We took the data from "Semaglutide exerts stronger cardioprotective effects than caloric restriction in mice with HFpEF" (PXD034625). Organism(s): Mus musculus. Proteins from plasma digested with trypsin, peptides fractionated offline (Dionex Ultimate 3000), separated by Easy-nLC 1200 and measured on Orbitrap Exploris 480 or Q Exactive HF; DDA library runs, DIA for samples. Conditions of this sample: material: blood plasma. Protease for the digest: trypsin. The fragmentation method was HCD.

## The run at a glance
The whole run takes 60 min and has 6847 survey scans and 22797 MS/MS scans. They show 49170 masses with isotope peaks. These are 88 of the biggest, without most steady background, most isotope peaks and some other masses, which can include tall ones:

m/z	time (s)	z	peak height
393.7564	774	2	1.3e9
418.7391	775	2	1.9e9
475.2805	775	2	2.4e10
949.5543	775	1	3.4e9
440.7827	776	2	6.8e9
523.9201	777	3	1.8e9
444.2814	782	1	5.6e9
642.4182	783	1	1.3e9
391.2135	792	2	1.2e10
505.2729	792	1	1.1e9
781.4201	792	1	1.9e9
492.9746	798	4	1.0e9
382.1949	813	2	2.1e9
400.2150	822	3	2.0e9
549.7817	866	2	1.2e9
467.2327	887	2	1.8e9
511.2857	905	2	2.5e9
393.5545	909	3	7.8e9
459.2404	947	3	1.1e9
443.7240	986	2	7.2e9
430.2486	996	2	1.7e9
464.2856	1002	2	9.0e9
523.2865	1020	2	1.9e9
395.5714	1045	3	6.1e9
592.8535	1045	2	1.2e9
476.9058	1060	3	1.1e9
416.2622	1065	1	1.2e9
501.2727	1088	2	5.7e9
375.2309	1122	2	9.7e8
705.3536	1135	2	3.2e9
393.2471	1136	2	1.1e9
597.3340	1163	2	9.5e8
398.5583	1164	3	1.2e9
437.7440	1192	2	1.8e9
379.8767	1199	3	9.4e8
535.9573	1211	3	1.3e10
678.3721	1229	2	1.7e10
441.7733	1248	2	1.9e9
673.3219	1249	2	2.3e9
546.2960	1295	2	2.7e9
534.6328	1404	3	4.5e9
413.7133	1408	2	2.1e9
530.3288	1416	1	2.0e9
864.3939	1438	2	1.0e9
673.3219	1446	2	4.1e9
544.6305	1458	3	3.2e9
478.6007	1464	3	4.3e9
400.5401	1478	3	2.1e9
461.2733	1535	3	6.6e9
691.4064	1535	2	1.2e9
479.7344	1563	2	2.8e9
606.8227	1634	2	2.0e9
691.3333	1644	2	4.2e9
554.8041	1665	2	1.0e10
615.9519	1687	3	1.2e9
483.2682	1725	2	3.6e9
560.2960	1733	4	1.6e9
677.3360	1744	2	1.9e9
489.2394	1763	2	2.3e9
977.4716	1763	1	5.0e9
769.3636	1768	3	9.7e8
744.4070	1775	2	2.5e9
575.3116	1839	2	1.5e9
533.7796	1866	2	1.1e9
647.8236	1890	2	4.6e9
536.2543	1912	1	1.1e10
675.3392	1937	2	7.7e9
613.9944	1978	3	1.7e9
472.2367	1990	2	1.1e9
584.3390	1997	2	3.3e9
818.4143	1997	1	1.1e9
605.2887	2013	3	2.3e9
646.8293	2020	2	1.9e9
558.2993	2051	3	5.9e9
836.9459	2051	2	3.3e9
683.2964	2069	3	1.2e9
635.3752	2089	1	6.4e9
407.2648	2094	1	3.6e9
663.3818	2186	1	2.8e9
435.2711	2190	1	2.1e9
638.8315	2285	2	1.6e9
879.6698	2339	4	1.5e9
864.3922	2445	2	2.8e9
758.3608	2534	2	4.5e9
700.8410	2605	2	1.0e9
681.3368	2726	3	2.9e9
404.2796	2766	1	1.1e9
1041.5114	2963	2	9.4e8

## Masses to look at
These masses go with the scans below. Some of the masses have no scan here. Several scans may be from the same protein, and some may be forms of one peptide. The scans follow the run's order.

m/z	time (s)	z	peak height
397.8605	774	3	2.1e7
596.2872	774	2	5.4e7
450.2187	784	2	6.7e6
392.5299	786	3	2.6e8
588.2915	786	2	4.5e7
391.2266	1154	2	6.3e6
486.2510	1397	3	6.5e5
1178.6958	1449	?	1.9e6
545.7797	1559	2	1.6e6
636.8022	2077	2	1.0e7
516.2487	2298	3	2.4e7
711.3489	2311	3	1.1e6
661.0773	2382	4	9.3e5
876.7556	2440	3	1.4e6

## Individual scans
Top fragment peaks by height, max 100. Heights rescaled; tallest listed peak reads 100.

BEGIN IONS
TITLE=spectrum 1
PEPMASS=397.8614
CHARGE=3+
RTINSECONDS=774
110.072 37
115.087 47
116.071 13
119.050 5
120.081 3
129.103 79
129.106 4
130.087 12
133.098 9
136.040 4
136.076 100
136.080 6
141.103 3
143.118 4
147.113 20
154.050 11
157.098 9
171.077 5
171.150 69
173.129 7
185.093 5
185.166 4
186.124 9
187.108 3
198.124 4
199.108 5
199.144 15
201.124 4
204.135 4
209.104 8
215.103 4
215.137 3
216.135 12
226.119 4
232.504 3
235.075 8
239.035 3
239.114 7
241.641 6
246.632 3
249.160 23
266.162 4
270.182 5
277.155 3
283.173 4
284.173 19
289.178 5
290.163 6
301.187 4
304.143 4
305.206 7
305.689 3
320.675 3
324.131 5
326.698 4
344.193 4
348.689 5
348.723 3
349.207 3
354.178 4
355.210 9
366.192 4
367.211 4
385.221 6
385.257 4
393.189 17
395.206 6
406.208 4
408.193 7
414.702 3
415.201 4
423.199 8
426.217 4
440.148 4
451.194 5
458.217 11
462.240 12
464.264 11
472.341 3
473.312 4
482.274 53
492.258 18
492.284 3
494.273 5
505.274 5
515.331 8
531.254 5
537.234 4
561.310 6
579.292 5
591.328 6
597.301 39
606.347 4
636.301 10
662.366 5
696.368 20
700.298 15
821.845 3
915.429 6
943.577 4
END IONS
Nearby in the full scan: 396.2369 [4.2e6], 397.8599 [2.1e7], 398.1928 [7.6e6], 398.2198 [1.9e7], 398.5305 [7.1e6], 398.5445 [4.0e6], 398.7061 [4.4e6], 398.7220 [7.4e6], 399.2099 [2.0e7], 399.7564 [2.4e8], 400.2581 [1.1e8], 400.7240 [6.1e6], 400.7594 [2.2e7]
Assigned peaks: {"y1-H2O+": 129.103, "y1-NH3+": 130.087, "immonium Y": 136.076, "y1+": 147.113, "a2+": 249.160, "b2+": 277.155, "y3-CH4SO+": 344.193, "y3+": 408.193, "y6++": 414.702, "y7-CH4SO++": 426.217, "int. YEM[Oxidation]": 440.148, "y7++": 458.217, "b4+": 492.284, "y4+": 537.234, "y5-CH4SO+": 636.301, "y5+": 700.298, "y7+": 915.429}
Rank 1: YISKYEM[Oxidation]NK [secure]
Protein: Complement C3 (C3, P01027)

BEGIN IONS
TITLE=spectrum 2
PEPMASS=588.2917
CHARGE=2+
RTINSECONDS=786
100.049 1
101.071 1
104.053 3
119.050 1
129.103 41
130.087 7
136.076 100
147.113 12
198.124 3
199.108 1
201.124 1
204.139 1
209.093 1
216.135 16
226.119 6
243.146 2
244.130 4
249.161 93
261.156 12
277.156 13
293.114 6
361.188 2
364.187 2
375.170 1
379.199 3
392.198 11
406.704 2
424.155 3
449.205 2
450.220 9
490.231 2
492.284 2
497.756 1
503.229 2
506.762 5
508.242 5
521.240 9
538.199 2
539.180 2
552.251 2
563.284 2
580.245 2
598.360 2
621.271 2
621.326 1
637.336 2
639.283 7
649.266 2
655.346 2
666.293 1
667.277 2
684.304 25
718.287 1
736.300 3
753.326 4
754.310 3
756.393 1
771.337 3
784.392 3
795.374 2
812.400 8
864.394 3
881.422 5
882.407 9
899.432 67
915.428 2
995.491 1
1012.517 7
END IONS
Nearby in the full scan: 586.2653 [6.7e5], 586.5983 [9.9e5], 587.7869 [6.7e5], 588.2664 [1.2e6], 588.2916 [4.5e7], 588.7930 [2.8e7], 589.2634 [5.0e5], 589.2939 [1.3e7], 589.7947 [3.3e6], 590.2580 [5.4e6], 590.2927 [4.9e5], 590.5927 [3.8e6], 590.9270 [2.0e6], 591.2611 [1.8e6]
Relative to scan 1, the neutral mass is about 15.99 Da lighter. Shared peaks include that scan's b2+, b4+ and y1+. Shifted by that mass, divided by the ion's charge: scan 1's y3+ to 392.198, y4+ to 521.240, y5+ to 684.304, y6++ to 406.704, y7+ to 899.432.
Assigned peaks: {"immonium M": 104.053, "y1-H2O+": 129.103, "y1-NH3+": 130.087, "immonium Y": 136.076, "y1+": 147.113, "int. SK-H2O": 198.124, "int. IS": 201.124, "int. SK": 216.135, "y2-H2O+": 243.146, "y2-NH3+": 244.130, "a2+": 249.161, "y2+": 261.156, "b2+": 277.156, "int. YE": 293.114, "int. SKY-H2O": 361.188, "b3+": 364.187, "y3-NH3+": 375.170, "int. SKY": 379.199, "y3+": 392.198, "y6++": 406.704, "int. YEM": 424.155, "y7++": 450.220, "b4+": 492.284, "y8-H2O++": 497.756, "y4-H2O+": 503.229, "y8++": 506.762, "int. SKYE": 508.242, "y4+": 521.240, "int. YEMN": 538.199, "int. KYEM": 552.251, "b5-H2O+": 637.336, "b5+": 655.346, "y5-H2O+": 666.293, "y5-NH3+": 667.277, "y5+": 684.304, "a6+": 756.393, "b6+": 784.392, "y6-NH3+": 795.374, "y6+": 812.400, "y7-H2O+": 881.422, "y7-NH3+": 882.407, "y7+": 899.432, "b7+": 915.428, "y8-NH3+": 995.491, "y8+": 1012.517}
Rank 1: YISKYEMNK [secure]
Protein: Complement C3 (C3, P01027)

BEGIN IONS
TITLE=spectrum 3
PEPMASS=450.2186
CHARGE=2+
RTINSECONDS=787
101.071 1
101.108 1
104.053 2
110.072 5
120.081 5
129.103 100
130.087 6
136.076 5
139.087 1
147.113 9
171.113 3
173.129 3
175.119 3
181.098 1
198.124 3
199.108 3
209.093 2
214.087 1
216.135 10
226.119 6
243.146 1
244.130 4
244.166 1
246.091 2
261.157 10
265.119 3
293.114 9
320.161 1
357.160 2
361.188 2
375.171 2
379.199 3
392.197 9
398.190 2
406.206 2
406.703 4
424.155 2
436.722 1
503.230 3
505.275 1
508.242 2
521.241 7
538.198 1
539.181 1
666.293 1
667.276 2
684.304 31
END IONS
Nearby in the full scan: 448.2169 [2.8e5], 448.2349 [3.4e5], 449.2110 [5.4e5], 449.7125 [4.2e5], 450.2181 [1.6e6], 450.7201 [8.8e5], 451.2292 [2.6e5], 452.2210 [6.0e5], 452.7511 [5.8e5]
Compared with scan 2, the neutral mass is about 276.15 Da lighter. The two peak together, so the shorter may have broken off the longer in the ion source. The peaks in common include scan 2's y1+, y2+, y3+, y4+, y5+ and y6++. Moved by the same mass: that scan's b4+ to 216.135 (b2+ here), b5+ to 379.199 (b3+ here), b6+ to 508.242 (b4+ here).
Assigned peaks: {"immonium K": 101.108, "immonium M": 104.053, "y1-H2O+": 129.103, "y1-NH3+": 130.087, "immonium Y": 136.076, "y1+": 147.113, "b2-H2O+": 198.124, "b2-NH3+": 199.108, "b2+": 216.135, "y2-H2O+": 243.146, "y2-NH3+": 244.130, "int. MN": 246.091, "y2+": 261.157, "int. YE-CO": 265.119, "int. YE": 293.114, "b3-H2O+": 361.188, "y3-NH3+": 375.171, "b3+": 379.199, "y3+": 392.197, "y6-NH3++": 398.190, "y6++": 406.703, "int. YEM": 424.155, "y4-H2O+": 503.230, "b4+": 508.242, "y4+": 521.241, "int. YEMN": 538.198, "y5-H2O+": 666.293, "y5-NH3+": 667.276, "y5+": 684.304}
Rank 1: SKYEMNK [secure]
Protein: Complement C3 (C3, P01027)

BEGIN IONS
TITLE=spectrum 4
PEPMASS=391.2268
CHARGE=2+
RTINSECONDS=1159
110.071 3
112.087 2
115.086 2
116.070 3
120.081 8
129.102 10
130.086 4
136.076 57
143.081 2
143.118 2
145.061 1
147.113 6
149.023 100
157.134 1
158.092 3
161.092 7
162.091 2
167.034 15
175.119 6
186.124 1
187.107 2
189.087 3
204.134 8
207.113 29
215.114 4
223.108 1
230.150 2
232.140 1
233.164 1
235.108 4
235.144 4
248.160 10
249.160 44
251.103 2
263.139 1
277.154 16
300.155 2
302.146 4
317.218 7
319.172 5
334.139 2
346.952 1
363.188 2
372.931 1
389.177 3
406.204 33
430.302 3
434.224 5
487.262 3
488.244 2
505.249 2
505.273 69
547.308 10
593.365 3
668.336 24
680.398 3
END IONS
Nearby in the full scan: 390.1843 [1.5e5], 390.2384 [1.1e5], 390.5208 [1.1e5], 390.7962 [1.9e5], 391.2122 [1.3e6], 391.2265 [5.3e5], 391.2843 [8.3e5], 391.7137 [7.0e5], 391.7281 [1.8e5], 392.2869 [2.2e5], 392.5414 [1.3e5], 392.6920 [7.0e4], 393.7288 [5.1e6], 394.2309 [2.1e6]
Assigned peaks: {"y1-H2O+": 129.102, "y1-NH3+": 130.086, "immonium Y": 136.076, "y1+": 147.113, "a2+": 161.092, "y2-H2O+": 186.124, "y2-NH3+": 187.107, "b2+": 189.087, "y2+": 204.134, "y3+": 317.218, "b3-H2O+": 334.139, "y4+": 430.302, "y5+": 593.365, "y6+": 680.398}
Rank 1: TSYIIGK [probable]
Protein: Complement C3 (C3, P01027)

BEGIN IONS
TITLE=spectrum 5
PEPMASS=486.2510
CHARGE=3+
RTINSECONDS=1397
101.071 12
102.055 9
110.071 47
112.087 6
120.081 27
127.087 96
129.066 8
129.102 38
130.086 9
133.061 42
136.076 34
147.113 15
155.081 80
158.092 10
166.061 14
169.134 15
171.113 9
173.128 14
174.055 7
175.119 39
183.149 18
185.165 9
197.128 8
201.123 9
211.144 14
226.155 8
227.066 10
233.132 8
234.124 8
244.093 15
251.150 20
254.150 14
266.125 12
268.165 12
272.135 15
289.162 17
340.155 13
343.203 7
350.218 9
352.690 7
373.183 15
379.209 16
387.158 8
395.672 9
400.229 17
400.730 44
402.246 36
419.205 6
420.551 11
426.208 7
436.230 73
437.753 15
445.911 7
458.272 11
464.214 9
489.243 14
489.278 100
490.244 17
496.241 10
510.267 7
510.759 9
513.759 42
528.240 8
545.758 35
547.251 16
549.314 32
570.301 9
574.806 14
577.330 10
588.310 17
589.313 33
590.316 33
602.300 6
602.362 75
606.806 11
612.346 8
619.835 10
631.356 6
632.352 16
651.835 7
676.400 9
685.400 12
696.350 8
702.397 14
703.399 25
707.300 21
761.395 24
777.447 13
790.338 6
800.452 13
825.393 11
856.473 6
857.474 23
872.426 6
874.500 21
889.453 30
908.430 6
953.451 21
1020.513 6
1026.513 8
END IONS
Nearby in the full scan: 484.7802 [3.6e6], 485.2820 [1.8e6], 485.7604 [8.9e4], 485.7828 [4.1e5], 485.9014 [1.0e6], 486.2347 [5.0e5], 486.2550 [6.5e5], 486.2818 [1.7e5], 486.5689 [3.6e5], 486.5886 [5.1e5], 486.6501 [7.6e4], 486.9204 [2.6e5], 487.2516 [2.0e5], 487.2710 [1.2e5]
Assigned peaks: {"immonium Q": 101.071, "immonium E": 102.055, "immonium H": 110.071, "immonium R-NH3": 112.087, "immonium F": 120.081, "a2+": 127.087, "b2+": 155.081, "y1-NH3+": 158.092, "y1+": 175.119, "a3+": 226.155, "b3+": 254.150, "int. VIH": 350.218, "y3+": 379.209, "y4-NH3+": 419.205, "y4+": 436.230, "y9-CH4SO++": 513.759, "y9++": 545.758, "y5+": 549.314, "y10-CH4SO++": 570.301, "y10++": 602.300, "y11-CH4SO++": 619.835, "b6+": 632.352, "y11++": 651.835, "y6+": 696.350, "b7+": 761.395, "y7+": 825.393, "y8-CH4SO+": 889.453, "b8+": 908.430, "y8+": 953.451, "y9-CH4SO+": 1026.513}
Rank 1: GPVIHQEM[Oxidation]IGGFR [secure]
Protein: Complement C3 (C3, P01027)

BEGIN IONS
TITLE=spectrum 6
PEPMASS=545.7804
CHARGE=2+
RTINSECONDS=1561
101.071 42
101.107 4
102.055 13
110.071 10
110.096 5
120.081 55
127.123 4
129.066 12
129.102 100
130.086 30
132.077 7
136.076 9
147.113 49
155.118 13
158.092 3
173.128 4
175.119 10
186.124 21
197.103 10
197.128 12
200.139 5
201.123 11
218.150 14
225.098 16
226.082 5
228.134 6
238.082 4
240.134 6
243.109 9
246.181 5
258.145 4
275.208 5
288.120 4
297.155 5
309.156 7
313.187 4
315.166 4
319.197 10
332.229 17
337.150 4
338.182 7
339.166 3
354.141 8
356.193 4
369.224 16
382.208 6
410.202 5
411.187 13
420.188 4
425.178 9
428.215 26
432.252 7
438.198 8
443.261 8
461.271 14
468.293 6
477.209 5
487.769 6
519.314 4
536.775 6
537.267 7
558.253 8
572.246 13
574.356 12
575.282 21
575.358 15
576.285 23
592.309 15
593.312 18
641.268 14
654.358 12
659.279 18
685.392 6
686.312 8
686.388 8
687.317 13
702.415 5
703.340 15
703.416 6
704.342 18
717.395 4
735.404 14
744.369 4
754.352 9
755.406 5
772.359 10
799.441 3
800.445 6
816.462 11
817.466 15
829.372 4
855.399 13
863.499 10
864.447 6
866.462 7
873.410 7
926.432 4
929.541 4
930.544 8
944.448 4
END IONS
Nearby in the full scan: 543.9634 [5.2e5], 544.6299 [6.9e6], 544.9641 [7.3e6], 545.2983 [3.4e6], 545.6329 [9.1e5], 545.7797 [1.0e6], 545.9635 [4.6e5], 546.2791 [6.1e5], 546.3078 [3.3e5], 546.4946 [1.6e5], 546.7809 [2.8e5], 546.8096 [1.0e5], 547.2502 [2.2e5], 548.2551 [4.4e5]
Assigned peaks: {"a1+": 101.071, "immonium K": 101.107, "immonium F": 120.081, "y1-H2O+": 129.102, "y1-NH3+": 130.086, "y1+": 147.113, "y2-H2O+": 200.139, "y2-NH3+": 201.123, "y2+": 218.150, "b2-H2O+": 225.098, "b2-NH3+": 226.082, "b2+": 243.109, "y3+": 319.197, "b3+": 354.141, "b4+": 425.178, "y5+": 519.314, "p-H2O++": 536.775, "p-NH3++": 537.267, "b5+": 572.246, "b6-H2O+": 641.268, "b6+": 659.279, "a7+": 744.369, "b7-H2O+": 754.352, "b7+": 772.359, "b8-H2O+": 855.399, "b8+": 873.410, "b9-H2O+": 926.432, "b9+": 944.448}
Rank 1: QNE[Dehydrated]AFSLTAK [favoured]; QNEAFS[Dehydrated]LTAK [outside chance]
The doubt is over which residue is modified.
Protein: Complement C3 (C3, P01027)

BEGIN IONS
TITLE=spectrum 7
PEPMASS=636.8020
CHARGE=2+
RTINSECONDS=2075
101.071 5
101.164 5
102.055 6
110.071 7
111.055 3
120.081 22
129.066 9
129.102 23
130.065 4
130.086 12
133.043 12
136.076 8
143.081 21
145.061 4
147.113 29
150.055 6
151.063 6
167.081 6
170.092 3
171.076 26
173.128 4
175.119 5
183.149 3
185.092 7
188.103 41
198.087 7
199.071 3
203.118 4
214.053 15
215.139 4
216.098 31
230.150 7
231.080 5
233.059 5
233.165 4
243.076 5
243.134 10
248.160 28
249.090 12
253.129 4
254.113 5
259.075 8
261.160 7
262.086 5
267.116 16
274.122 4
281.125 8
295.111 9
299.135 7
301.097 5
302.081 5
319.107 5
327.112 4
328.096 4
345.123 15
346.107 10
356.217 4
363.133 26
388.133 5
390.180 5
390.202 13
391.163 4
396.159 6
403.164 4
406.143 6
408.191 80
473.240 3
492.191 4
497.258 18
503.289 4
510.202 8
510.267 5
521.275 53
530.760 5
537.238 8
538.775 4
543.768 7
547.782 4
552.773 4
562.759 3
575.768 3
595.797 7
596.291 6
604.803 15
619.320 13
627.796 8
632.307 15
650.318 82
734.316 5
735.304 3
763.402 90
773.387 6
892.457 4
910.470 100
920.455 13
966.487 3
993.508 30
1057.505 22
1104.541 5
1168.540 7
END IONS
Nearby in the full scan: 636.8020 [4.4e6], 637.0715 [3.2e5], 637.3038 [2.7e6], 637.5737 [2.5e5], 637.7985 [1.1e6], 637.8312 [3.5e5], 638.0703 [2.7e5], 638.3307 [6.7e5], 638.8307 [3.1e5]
Assigned peaks: {"immonium E": 102.055, "immonium F": 120.081, "y1-H2O+": 129.102, "y1-NH3+": 130.086, "immonium C(cam)": 133.043, "y1+": 147.113, "a2+": 188.103, "b2-H2O+": 198.087, "b2-NH3+": 199.071, "int. LE-CO": 215.139, "b2+": 216.098, "y2-H2O+": 230.150, "int. TM[Oxidation]-H2O": 231.080, "int. FL-CO": 233.165, "int. LE": 243.134, "y2+": 248.160, "int. TM[Oxidation]": 249.090, "int. FL": 261.160, "int. C[Carbamidomethyl]T": 262.086, "int. M[Oxidation]F-CO": 267.116, "int. IC[Carbamidomethyl]": 274.122, "int. M[Oxidation]F": 295.111, "b3-CH4SO+": 299.135, "b3-H2O+": 345.123, "b3-NH3+": 346.107, "int. LEI": 356.217, "b3+": 363.133, "y3-H2O+": 390.180, "int. FLE": 390.202, "y3-NH3+": 391.163, "int. TM[Oxidation]F": 396.159, "int. EIC[Carbamidomethyl]": 403.164, "y3+": 408.191, "b4-H2O+": 492.191, "int. FLEI": 503.289, "b4+": 510.202, "y4+": 521.275, "int. M[Oxidation]FLE": 537.238, "p-CH4SO++": 604.803, "p-H2O++": 627.796, "y5-H2O+": 632.307, "y5+": 650.318, "b6-H2O+": 734.316, "b6-NH3+": 735.304, "y6+": 763.402, "y7-H2O+": 892.457, "y7+": 910.470, "y8-CH4SO+": 993.508, "y8+": 1057.505}
Rank 1: NTM[Oxidation]FLEIC[Carbamidomethyl]TK [secure]
Protein: Complement C3 (C3, P01027)

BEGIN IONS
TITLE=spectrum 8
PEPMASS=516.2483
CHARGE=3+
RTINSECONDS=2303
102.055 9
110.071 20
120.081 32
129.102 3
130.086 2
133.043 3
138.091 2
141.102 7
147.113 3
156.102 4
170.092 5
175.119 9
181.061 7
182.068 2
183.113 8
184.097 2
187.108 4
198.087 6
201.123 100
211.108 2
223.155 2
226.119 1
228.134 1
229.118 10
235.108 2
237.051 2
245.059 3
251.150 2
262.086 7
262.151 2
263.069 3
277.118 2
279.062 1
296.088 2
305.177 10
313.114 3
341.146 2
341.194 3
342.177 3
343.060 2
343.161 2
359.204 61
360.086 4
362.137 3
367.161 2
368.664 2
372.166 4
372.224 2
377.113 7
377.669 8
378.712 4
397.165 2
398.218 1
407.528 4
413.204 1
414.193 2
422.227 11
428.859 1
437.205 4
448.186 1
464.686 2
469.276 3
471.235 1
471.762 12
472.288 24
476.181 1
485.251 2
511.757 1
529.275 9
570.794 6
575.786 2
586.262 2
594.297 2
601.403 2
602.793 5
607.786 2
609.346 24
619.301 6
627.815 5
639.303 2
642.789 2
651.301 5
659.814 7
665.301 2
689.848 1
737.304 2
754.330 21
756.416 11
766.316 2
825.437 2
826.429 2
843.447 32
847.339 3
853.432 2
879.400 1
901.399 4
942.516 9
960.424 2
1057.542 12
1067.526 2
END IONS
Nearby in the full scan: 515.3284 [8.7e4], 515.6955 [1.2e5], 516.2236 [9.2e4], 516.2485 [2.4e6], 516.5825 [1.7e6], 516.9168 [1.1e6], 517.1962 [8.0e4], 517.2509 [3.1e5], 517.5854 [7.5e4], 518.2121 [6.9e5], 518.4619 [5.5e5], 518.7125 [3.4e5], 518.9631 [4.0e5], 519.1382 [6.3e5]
Assigned peaks: {"immonium H": 110.071, "immonium F": 120.081, "y1+": 175.119, "int. VS": 187.108, "a2+": 201.123, "b2-H2O+": 211.108, "int. HL-CO": 223.155, "y4-NH3++": 228.134, "b2+": 229.118, "int. SF": 235.108, "int. HL": 251.150, "int. NM[Oxidation]": 262.086, "y2+": 262.151, "int. M[Oxidation]D": 263.069, "y5++": 305.177, "y3-H2O+": 341.194, "y3-NH3+": 342.177, "b3+": 343.161, "y3+": 359.204, "int. M[Oxidation]DV": 362.137, "int. SFH": 372.166, "int. NM[Oxidation]D": 377.113, "y6++": 378.712, "int. FHL": 398.218, "y7++": 422.227, "int. VSFH": 471.235, "y8++": 471.762, "y4+": 472.288, "int. NM[Oxidation]DV": 476.181, "int. SFHL": 485.251, "y9++": 529.275, "y10-CH4SO++": 570.794, "b10-NH3++": 586.262, "y10++": 602.793, "y5+": 609.346, "y11-CH4SO++": 627.815, "y11-NH3++": 651.301, "y11++": 659.814, "y6+": 756.416, "y7-H2O+": 825.437, "y7-NH3+": 826.429, "y7+": 843.447, "y8+": 942.516, "y9+": 1057.542}
Rank 1: DLNM[Oxidation]DVSFHLPSR [secure]
Protein: Complement C3 (C3, P01027)

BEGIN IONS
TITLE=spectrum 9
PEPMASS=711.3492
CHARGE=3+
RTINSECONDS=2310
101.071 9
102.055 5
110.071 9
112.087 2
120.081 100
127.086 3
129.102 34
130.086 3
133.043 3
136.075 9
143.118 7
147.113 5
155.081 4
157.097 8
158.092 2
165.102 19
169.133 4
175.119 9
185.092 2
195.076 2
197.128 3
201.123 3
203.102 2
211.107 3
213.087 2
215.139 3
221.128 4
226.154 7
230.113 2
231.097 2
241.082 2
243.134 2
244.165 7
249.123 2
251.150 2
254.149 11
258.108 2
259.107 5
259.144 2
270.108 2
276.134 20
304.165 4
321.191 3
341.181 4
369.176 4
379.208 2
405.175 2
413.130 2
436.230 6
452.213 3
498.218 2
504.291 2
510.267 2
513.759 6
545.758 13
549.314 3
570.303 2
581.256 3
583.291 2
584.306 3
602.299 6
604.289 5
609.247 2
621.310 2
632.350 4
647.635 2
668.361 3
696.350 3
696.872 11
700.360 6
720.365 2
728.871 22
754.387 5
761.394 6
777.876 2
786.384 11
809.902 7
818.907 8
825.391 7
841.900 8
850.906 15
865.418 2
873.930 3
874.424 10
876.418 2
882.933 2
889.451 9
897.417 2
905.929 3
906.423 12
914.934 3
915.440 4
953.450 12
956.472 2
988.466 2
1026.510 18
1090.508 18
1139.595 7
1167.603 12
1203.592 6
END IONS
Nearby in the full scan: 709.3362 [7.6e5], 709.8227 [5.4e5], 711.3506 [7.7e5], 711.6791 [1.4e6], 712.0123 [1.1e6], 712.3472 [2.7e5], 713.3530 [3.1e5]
Relative to scan 5, the neutral mass is about 675.29 Da heavier. Shared peaks include that scan's y3+, y4+, y5+, y6+, y7+, y8+, y9++ and y10++.
Assigned peaks: {"immonium Q": 101.071, "immonium E": 102.055, "immonium H": 110.071, "immonium R-NH3": 112.087, "immonium F": 120.081, "int. GP-CO": 127.086, "a2+": 129.102, "int. GP": 155.081, "b2+": 157.097, "y1-NH3+": 158.092, "int. PV-CO": 169.133, "y1+": 175.119, "int. PV": 197.128, "int. QE-CO": 230.113, "int. IH": 251.150, "int. GPV": 254.149, "int. QE": 258.108, "int. DGP": 270.108, "int. FQ": 276.134, "b3+": 304.165, "int. DGPV": 369.176, "y3+": 379.208, "int. FQE": 405.175, "y4+": 436.230, "y9-CH4SO++": 513.759, "y9++": 545.758, "y5+": 549.314, "y10-CH4SO++": 570.303, "y10++": 602.299, "y6-CH4SO+": 632.350, "y12-CH4SO++": 668.361, "y6+": 696.350, "y13-CH4SO++": 696.872, "y12++": 700.360, "y13-NH3++": 720.365, "y13++": 728.871, "y14-CH4SO++": 754.387, "y7-CH4SO+": 761.394, "y14-NH3++": 777.876, "y14++": 786.384, "y15-CH4SO++": 818.907, "y7+": 825.391, "y15-H2O++": 841.900, "y15++": 850.906, "y16-CH4SO++": 882.933, "y8-CH4SO+": 889.451, "b17-NH3++": 897.417, "b17++": 905.929, "y16-NH3++": 906.423, "y16++": 914.934, "y16++ isotope": 915.440, "y8+": 953.450, "y17-CH4SO++": 956.472, "y17++": 988.466, "y9-CH4SO+": 1026.510, "y9+": 1090.508, "y10-CH4SO+": 1139.595, "y10+": 1203.592}
Rank 1: GVFQEDGPVIHQEM[Oxidation]IGGFR [secure]
Protein: Complement C3 (C3, P01027)

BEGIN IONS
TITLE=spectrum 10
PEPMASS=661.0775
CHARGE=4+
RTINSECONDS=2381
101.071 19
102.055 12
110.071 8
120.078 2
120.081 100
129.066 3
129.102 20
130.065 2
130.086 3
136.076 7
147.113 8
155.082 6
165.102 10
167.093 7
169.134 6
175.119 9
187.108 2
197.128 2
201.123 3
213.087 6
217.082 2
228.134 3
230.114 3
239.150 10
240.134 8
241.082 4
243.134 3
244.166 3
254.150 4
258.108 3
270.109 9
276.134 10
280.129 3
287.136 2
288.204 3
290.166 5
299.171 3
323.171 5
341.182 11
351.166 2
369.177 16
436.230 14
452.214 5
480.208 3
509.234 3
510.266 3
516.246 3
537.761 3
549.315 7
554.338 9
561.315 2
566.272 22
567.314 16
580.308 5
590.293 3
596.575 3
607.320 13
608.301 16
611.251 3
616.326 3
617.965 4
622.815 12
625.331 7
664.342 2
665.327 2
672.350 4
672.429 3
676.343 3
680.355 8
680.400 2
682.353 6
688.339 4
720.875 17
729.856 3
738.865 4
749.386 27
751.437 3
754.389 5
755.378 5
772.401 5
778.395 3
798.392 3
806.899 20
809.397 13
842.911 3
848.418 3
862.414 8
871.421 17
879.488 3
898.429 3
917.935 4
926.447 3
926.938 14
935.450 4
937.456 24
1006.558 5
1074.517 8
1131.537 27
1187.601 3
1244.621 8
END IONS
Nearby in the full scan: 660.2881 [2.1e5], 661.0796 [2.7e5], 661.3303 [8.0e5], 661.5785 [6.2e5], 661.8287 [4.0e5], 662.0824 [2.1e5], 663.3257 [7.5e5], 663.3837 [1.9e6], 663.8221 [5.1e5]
Relative to scan 9, the neutral mass is about 509.26 Da heavier. Shared peaks include scan 9's y1+, y4+ and y5+.
Assigned peaks: {"a1+": 101.071, "immonium E": 102.055, "immonium H": 110.071, "b2-H2O++": 120.078, "immonium F": 120.081, "int. GP": 155.082, "int. PV-CO": 169.134, "y1+": 175.119, "int. PV": 197.128, "int. PD": 213.087, "int. IGG": 228.134, "int. QE-CO": 230.114, "b2-H2O+": 239.150, "b2-NH3+": 240.134, "int. GPV": 254.150, "int. QE": 258.108, "int. PDG": 270.109, "int. FQ": 276.134, "int. KPD": 341.182, "int. PDGV": 369.177, "y4+": 436.230, "b4-NH3+": 452.214, "b5-NH3+": 509.234, "int. PDGVF": 516.246, "y5+": 549.315, "y9++": 566.272, "b6-H2O+": 607.320, "b6-NH3+": 608.301, "y10++": 622.815, "b6+": 625.331, "y11++": 672.350, "y6+": 680.355, "y12++": 720.875, "y13++": 749.386, "b7-H2O+": 754.389, "b7-NH3+": 755.378, "b7+": 772.401, "y14-NH3++": 798.392, "y14++": 806.899, "y7+": 809.397, "y15-H2O++": 862.414, "y15++": 871.421, "y16-H2O++": 926.447, "y16-NH3++": 926.938, "y16++": 935.450, "y8+": 937.456, "y9+": 1131.537, "y10+": 1244.621}
Rank 1: QKPDGVFQEDGPVIH[Carbamidomethyl]QEMIGGFR [favoured]
Protein: Complement C3 (C3, P01027), if the peptide is right

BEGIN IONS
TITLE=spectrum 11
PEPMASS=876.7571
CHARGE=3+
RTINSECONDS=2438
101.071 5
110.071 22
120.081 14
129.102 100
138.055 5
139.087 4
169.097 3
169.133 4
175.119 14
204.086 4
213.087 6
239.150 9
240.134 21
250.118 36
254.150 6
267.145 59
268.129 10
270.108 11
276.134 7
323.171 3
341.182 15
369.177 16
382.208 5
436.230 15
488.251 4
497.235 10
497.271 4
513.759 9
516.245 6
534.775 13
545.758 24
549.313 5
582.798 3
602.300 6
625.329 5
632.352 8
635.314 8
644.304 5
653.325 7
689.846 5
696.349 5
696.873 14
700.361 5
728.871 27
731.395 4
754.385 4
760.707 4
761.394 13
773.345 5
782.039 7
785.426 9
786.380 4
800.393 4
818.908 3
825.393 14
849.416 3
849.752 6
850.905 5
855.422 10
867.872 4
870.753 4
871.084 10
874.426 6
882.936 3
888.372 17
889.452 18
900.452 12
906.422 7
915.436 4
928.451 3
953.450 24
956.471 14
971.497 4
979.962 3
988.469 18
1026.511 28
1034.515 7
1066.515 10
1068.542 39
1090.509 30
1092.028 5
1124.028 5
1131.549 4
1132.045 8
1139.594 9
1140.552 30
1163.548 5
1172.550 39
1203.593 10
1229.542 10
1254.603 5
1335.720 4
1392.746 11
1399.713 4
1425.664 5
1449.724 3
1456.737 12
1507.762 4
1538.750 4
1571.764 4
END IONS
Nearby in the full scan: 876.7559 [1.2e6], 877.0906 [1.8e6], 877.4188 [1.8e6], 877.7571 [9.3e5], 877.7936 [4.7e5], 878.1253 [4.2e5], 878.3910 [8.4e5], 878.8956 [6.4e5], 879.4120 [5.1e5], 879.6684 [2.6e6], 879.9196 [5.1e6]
Against scan 9, the neutral mass is about 496.22 Da heavier. Shared peaks include that scan's y9++, y10+, y10++, y12++, y13++, y14++, y15++ and y17++. Shifted by that mass: scan 9's b2+ to 653.325 (b6+ here), b3+ to 800.393 (b7+ here).
Assigned peaks: {"immonium Q": 101.071, "immonium H": 110.071, "immonium F": 120.081, "y1+": 175.119, "int. PD": 213.087, "int. GPV": 254.150, "b2-H2O+": 267.145, "b2-NH3+": 268.129, "int. PDG": 270.108, "int. FQ": 276.134, "int. KPD": 341.182, "int. PDGV": 369.177, "b3+": 382.208, "y4+": 436.230, "b4+": 497.235, "y9-CH4SO++": 513.759, "int. PDGVF": 516.245, "y9++": 545.758, "y5+": 549.313, "y10++": 602.300, "a6+": 625.329, "y6-CH4SO+": 632.352, "b6-H2O+": 635.314, "int. PDGVFQ": 644.304, "b6+": 653.325, "y6+": 696.349, "y13-CH4SO++": 696.873, "y12++": 700.361, "y13++": 728.871, "y14-CH4SO++": 754.385, "y7-CH4SO+": 761.394, "y21+++": 782.039, "y14++": 786.380, "b7+": 800.393, "y15-CH4SO++": 818.908, "y7+": 825.393, "y15++": 850.905, "p-CH4SO+++": 855.422, "p-H2O+++": 870.753, "p-NH3+++": 871.084, "y8-CH4SO+": 889.452, "a8+": 900.452, "y16-NH3++": 906.422, "b8+": 928.451, "y8+": 953.450, "y17-CH4SO++": 956.471, "y17-NH3++": 979.962, "y17++": 988.469, "y9-CH4SO+": 1026.511, "y19-CH4SO++": 1034.515, "y19++": 1066.515, "y9+": 1090.509, "y20-CH4SO++": 1092.028, "y20++": 1124.028, "y10-CH4SO+": 1139.594, "y21-CH4SO++": 1140.552, "y21-H2O++": 1163.548, "y21++": 1172.550, "y10+": 1203.593, "b11+": 1229.542, "y12-CH4SO+": 1335.720, "y13-CH4SO+": 1392.746, "y12+": 1399.713, "b13+": 1425.664, "y13+": 1456.737, "y14-CH4SO+": 1507.762, "b14+": 1538.750, "y14+": 1571.764}
Rank 1: [Formyl]-QKPDGVFQEDGPVIHQEM[Oxidation]IGGFR [probable]
Protein: Complement C3 (C3, P01027)

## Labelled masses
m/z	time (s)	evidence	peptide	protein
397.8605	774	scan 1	YISKYEM[Oxidation]NK	C3
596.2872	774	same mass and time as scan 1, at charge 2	YISKYEM[Oxidation]NK	C3
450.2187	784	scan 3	SKYEMNK	C3
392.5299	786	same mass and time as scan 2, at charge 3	YISKYEMNK	C3
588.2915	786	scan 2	YISKYEMNK	C3
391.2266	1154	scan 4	TSYIIGK	C3
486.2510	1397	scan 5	GPVIHQEM[Oxidation]IGGFR	C3
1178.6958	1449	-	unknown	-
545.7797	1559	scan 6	QNE[Dehydrated]AFSLTAK (site uncertain)	C3
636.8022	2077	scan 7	NTM[Oxidation]FLEIC[Carbamidomethyl]TK	C3
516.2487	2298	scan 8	DLNM[Oxidation]DVSFHLPSR	C3
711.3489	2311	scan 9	GVFQEDGPVIHQEM[Oxidation]IGGFR	C3
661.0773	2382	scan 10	QKPDGVFQEDGPVIH[Carbamidomethyl]QEMIGGFR (uncertain)	C3, if the peptide is right
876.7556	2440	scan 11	[Formyl]-QKPDGVFQEDGPVIHQEM[Oxidation]IGGFR	C3

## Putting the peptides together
- Scans 1, 2, 3, 4, 5, 6, 7, 8, 9 and 11: 9 peptides of Complement C3 (C3, P01027). These scans cover residues 1112-1134, 1291-1303, 1326-1335, 1382-1391, 1428-1436 and 1618-1624 of its 1663 residues. Scan 10 may belong here too.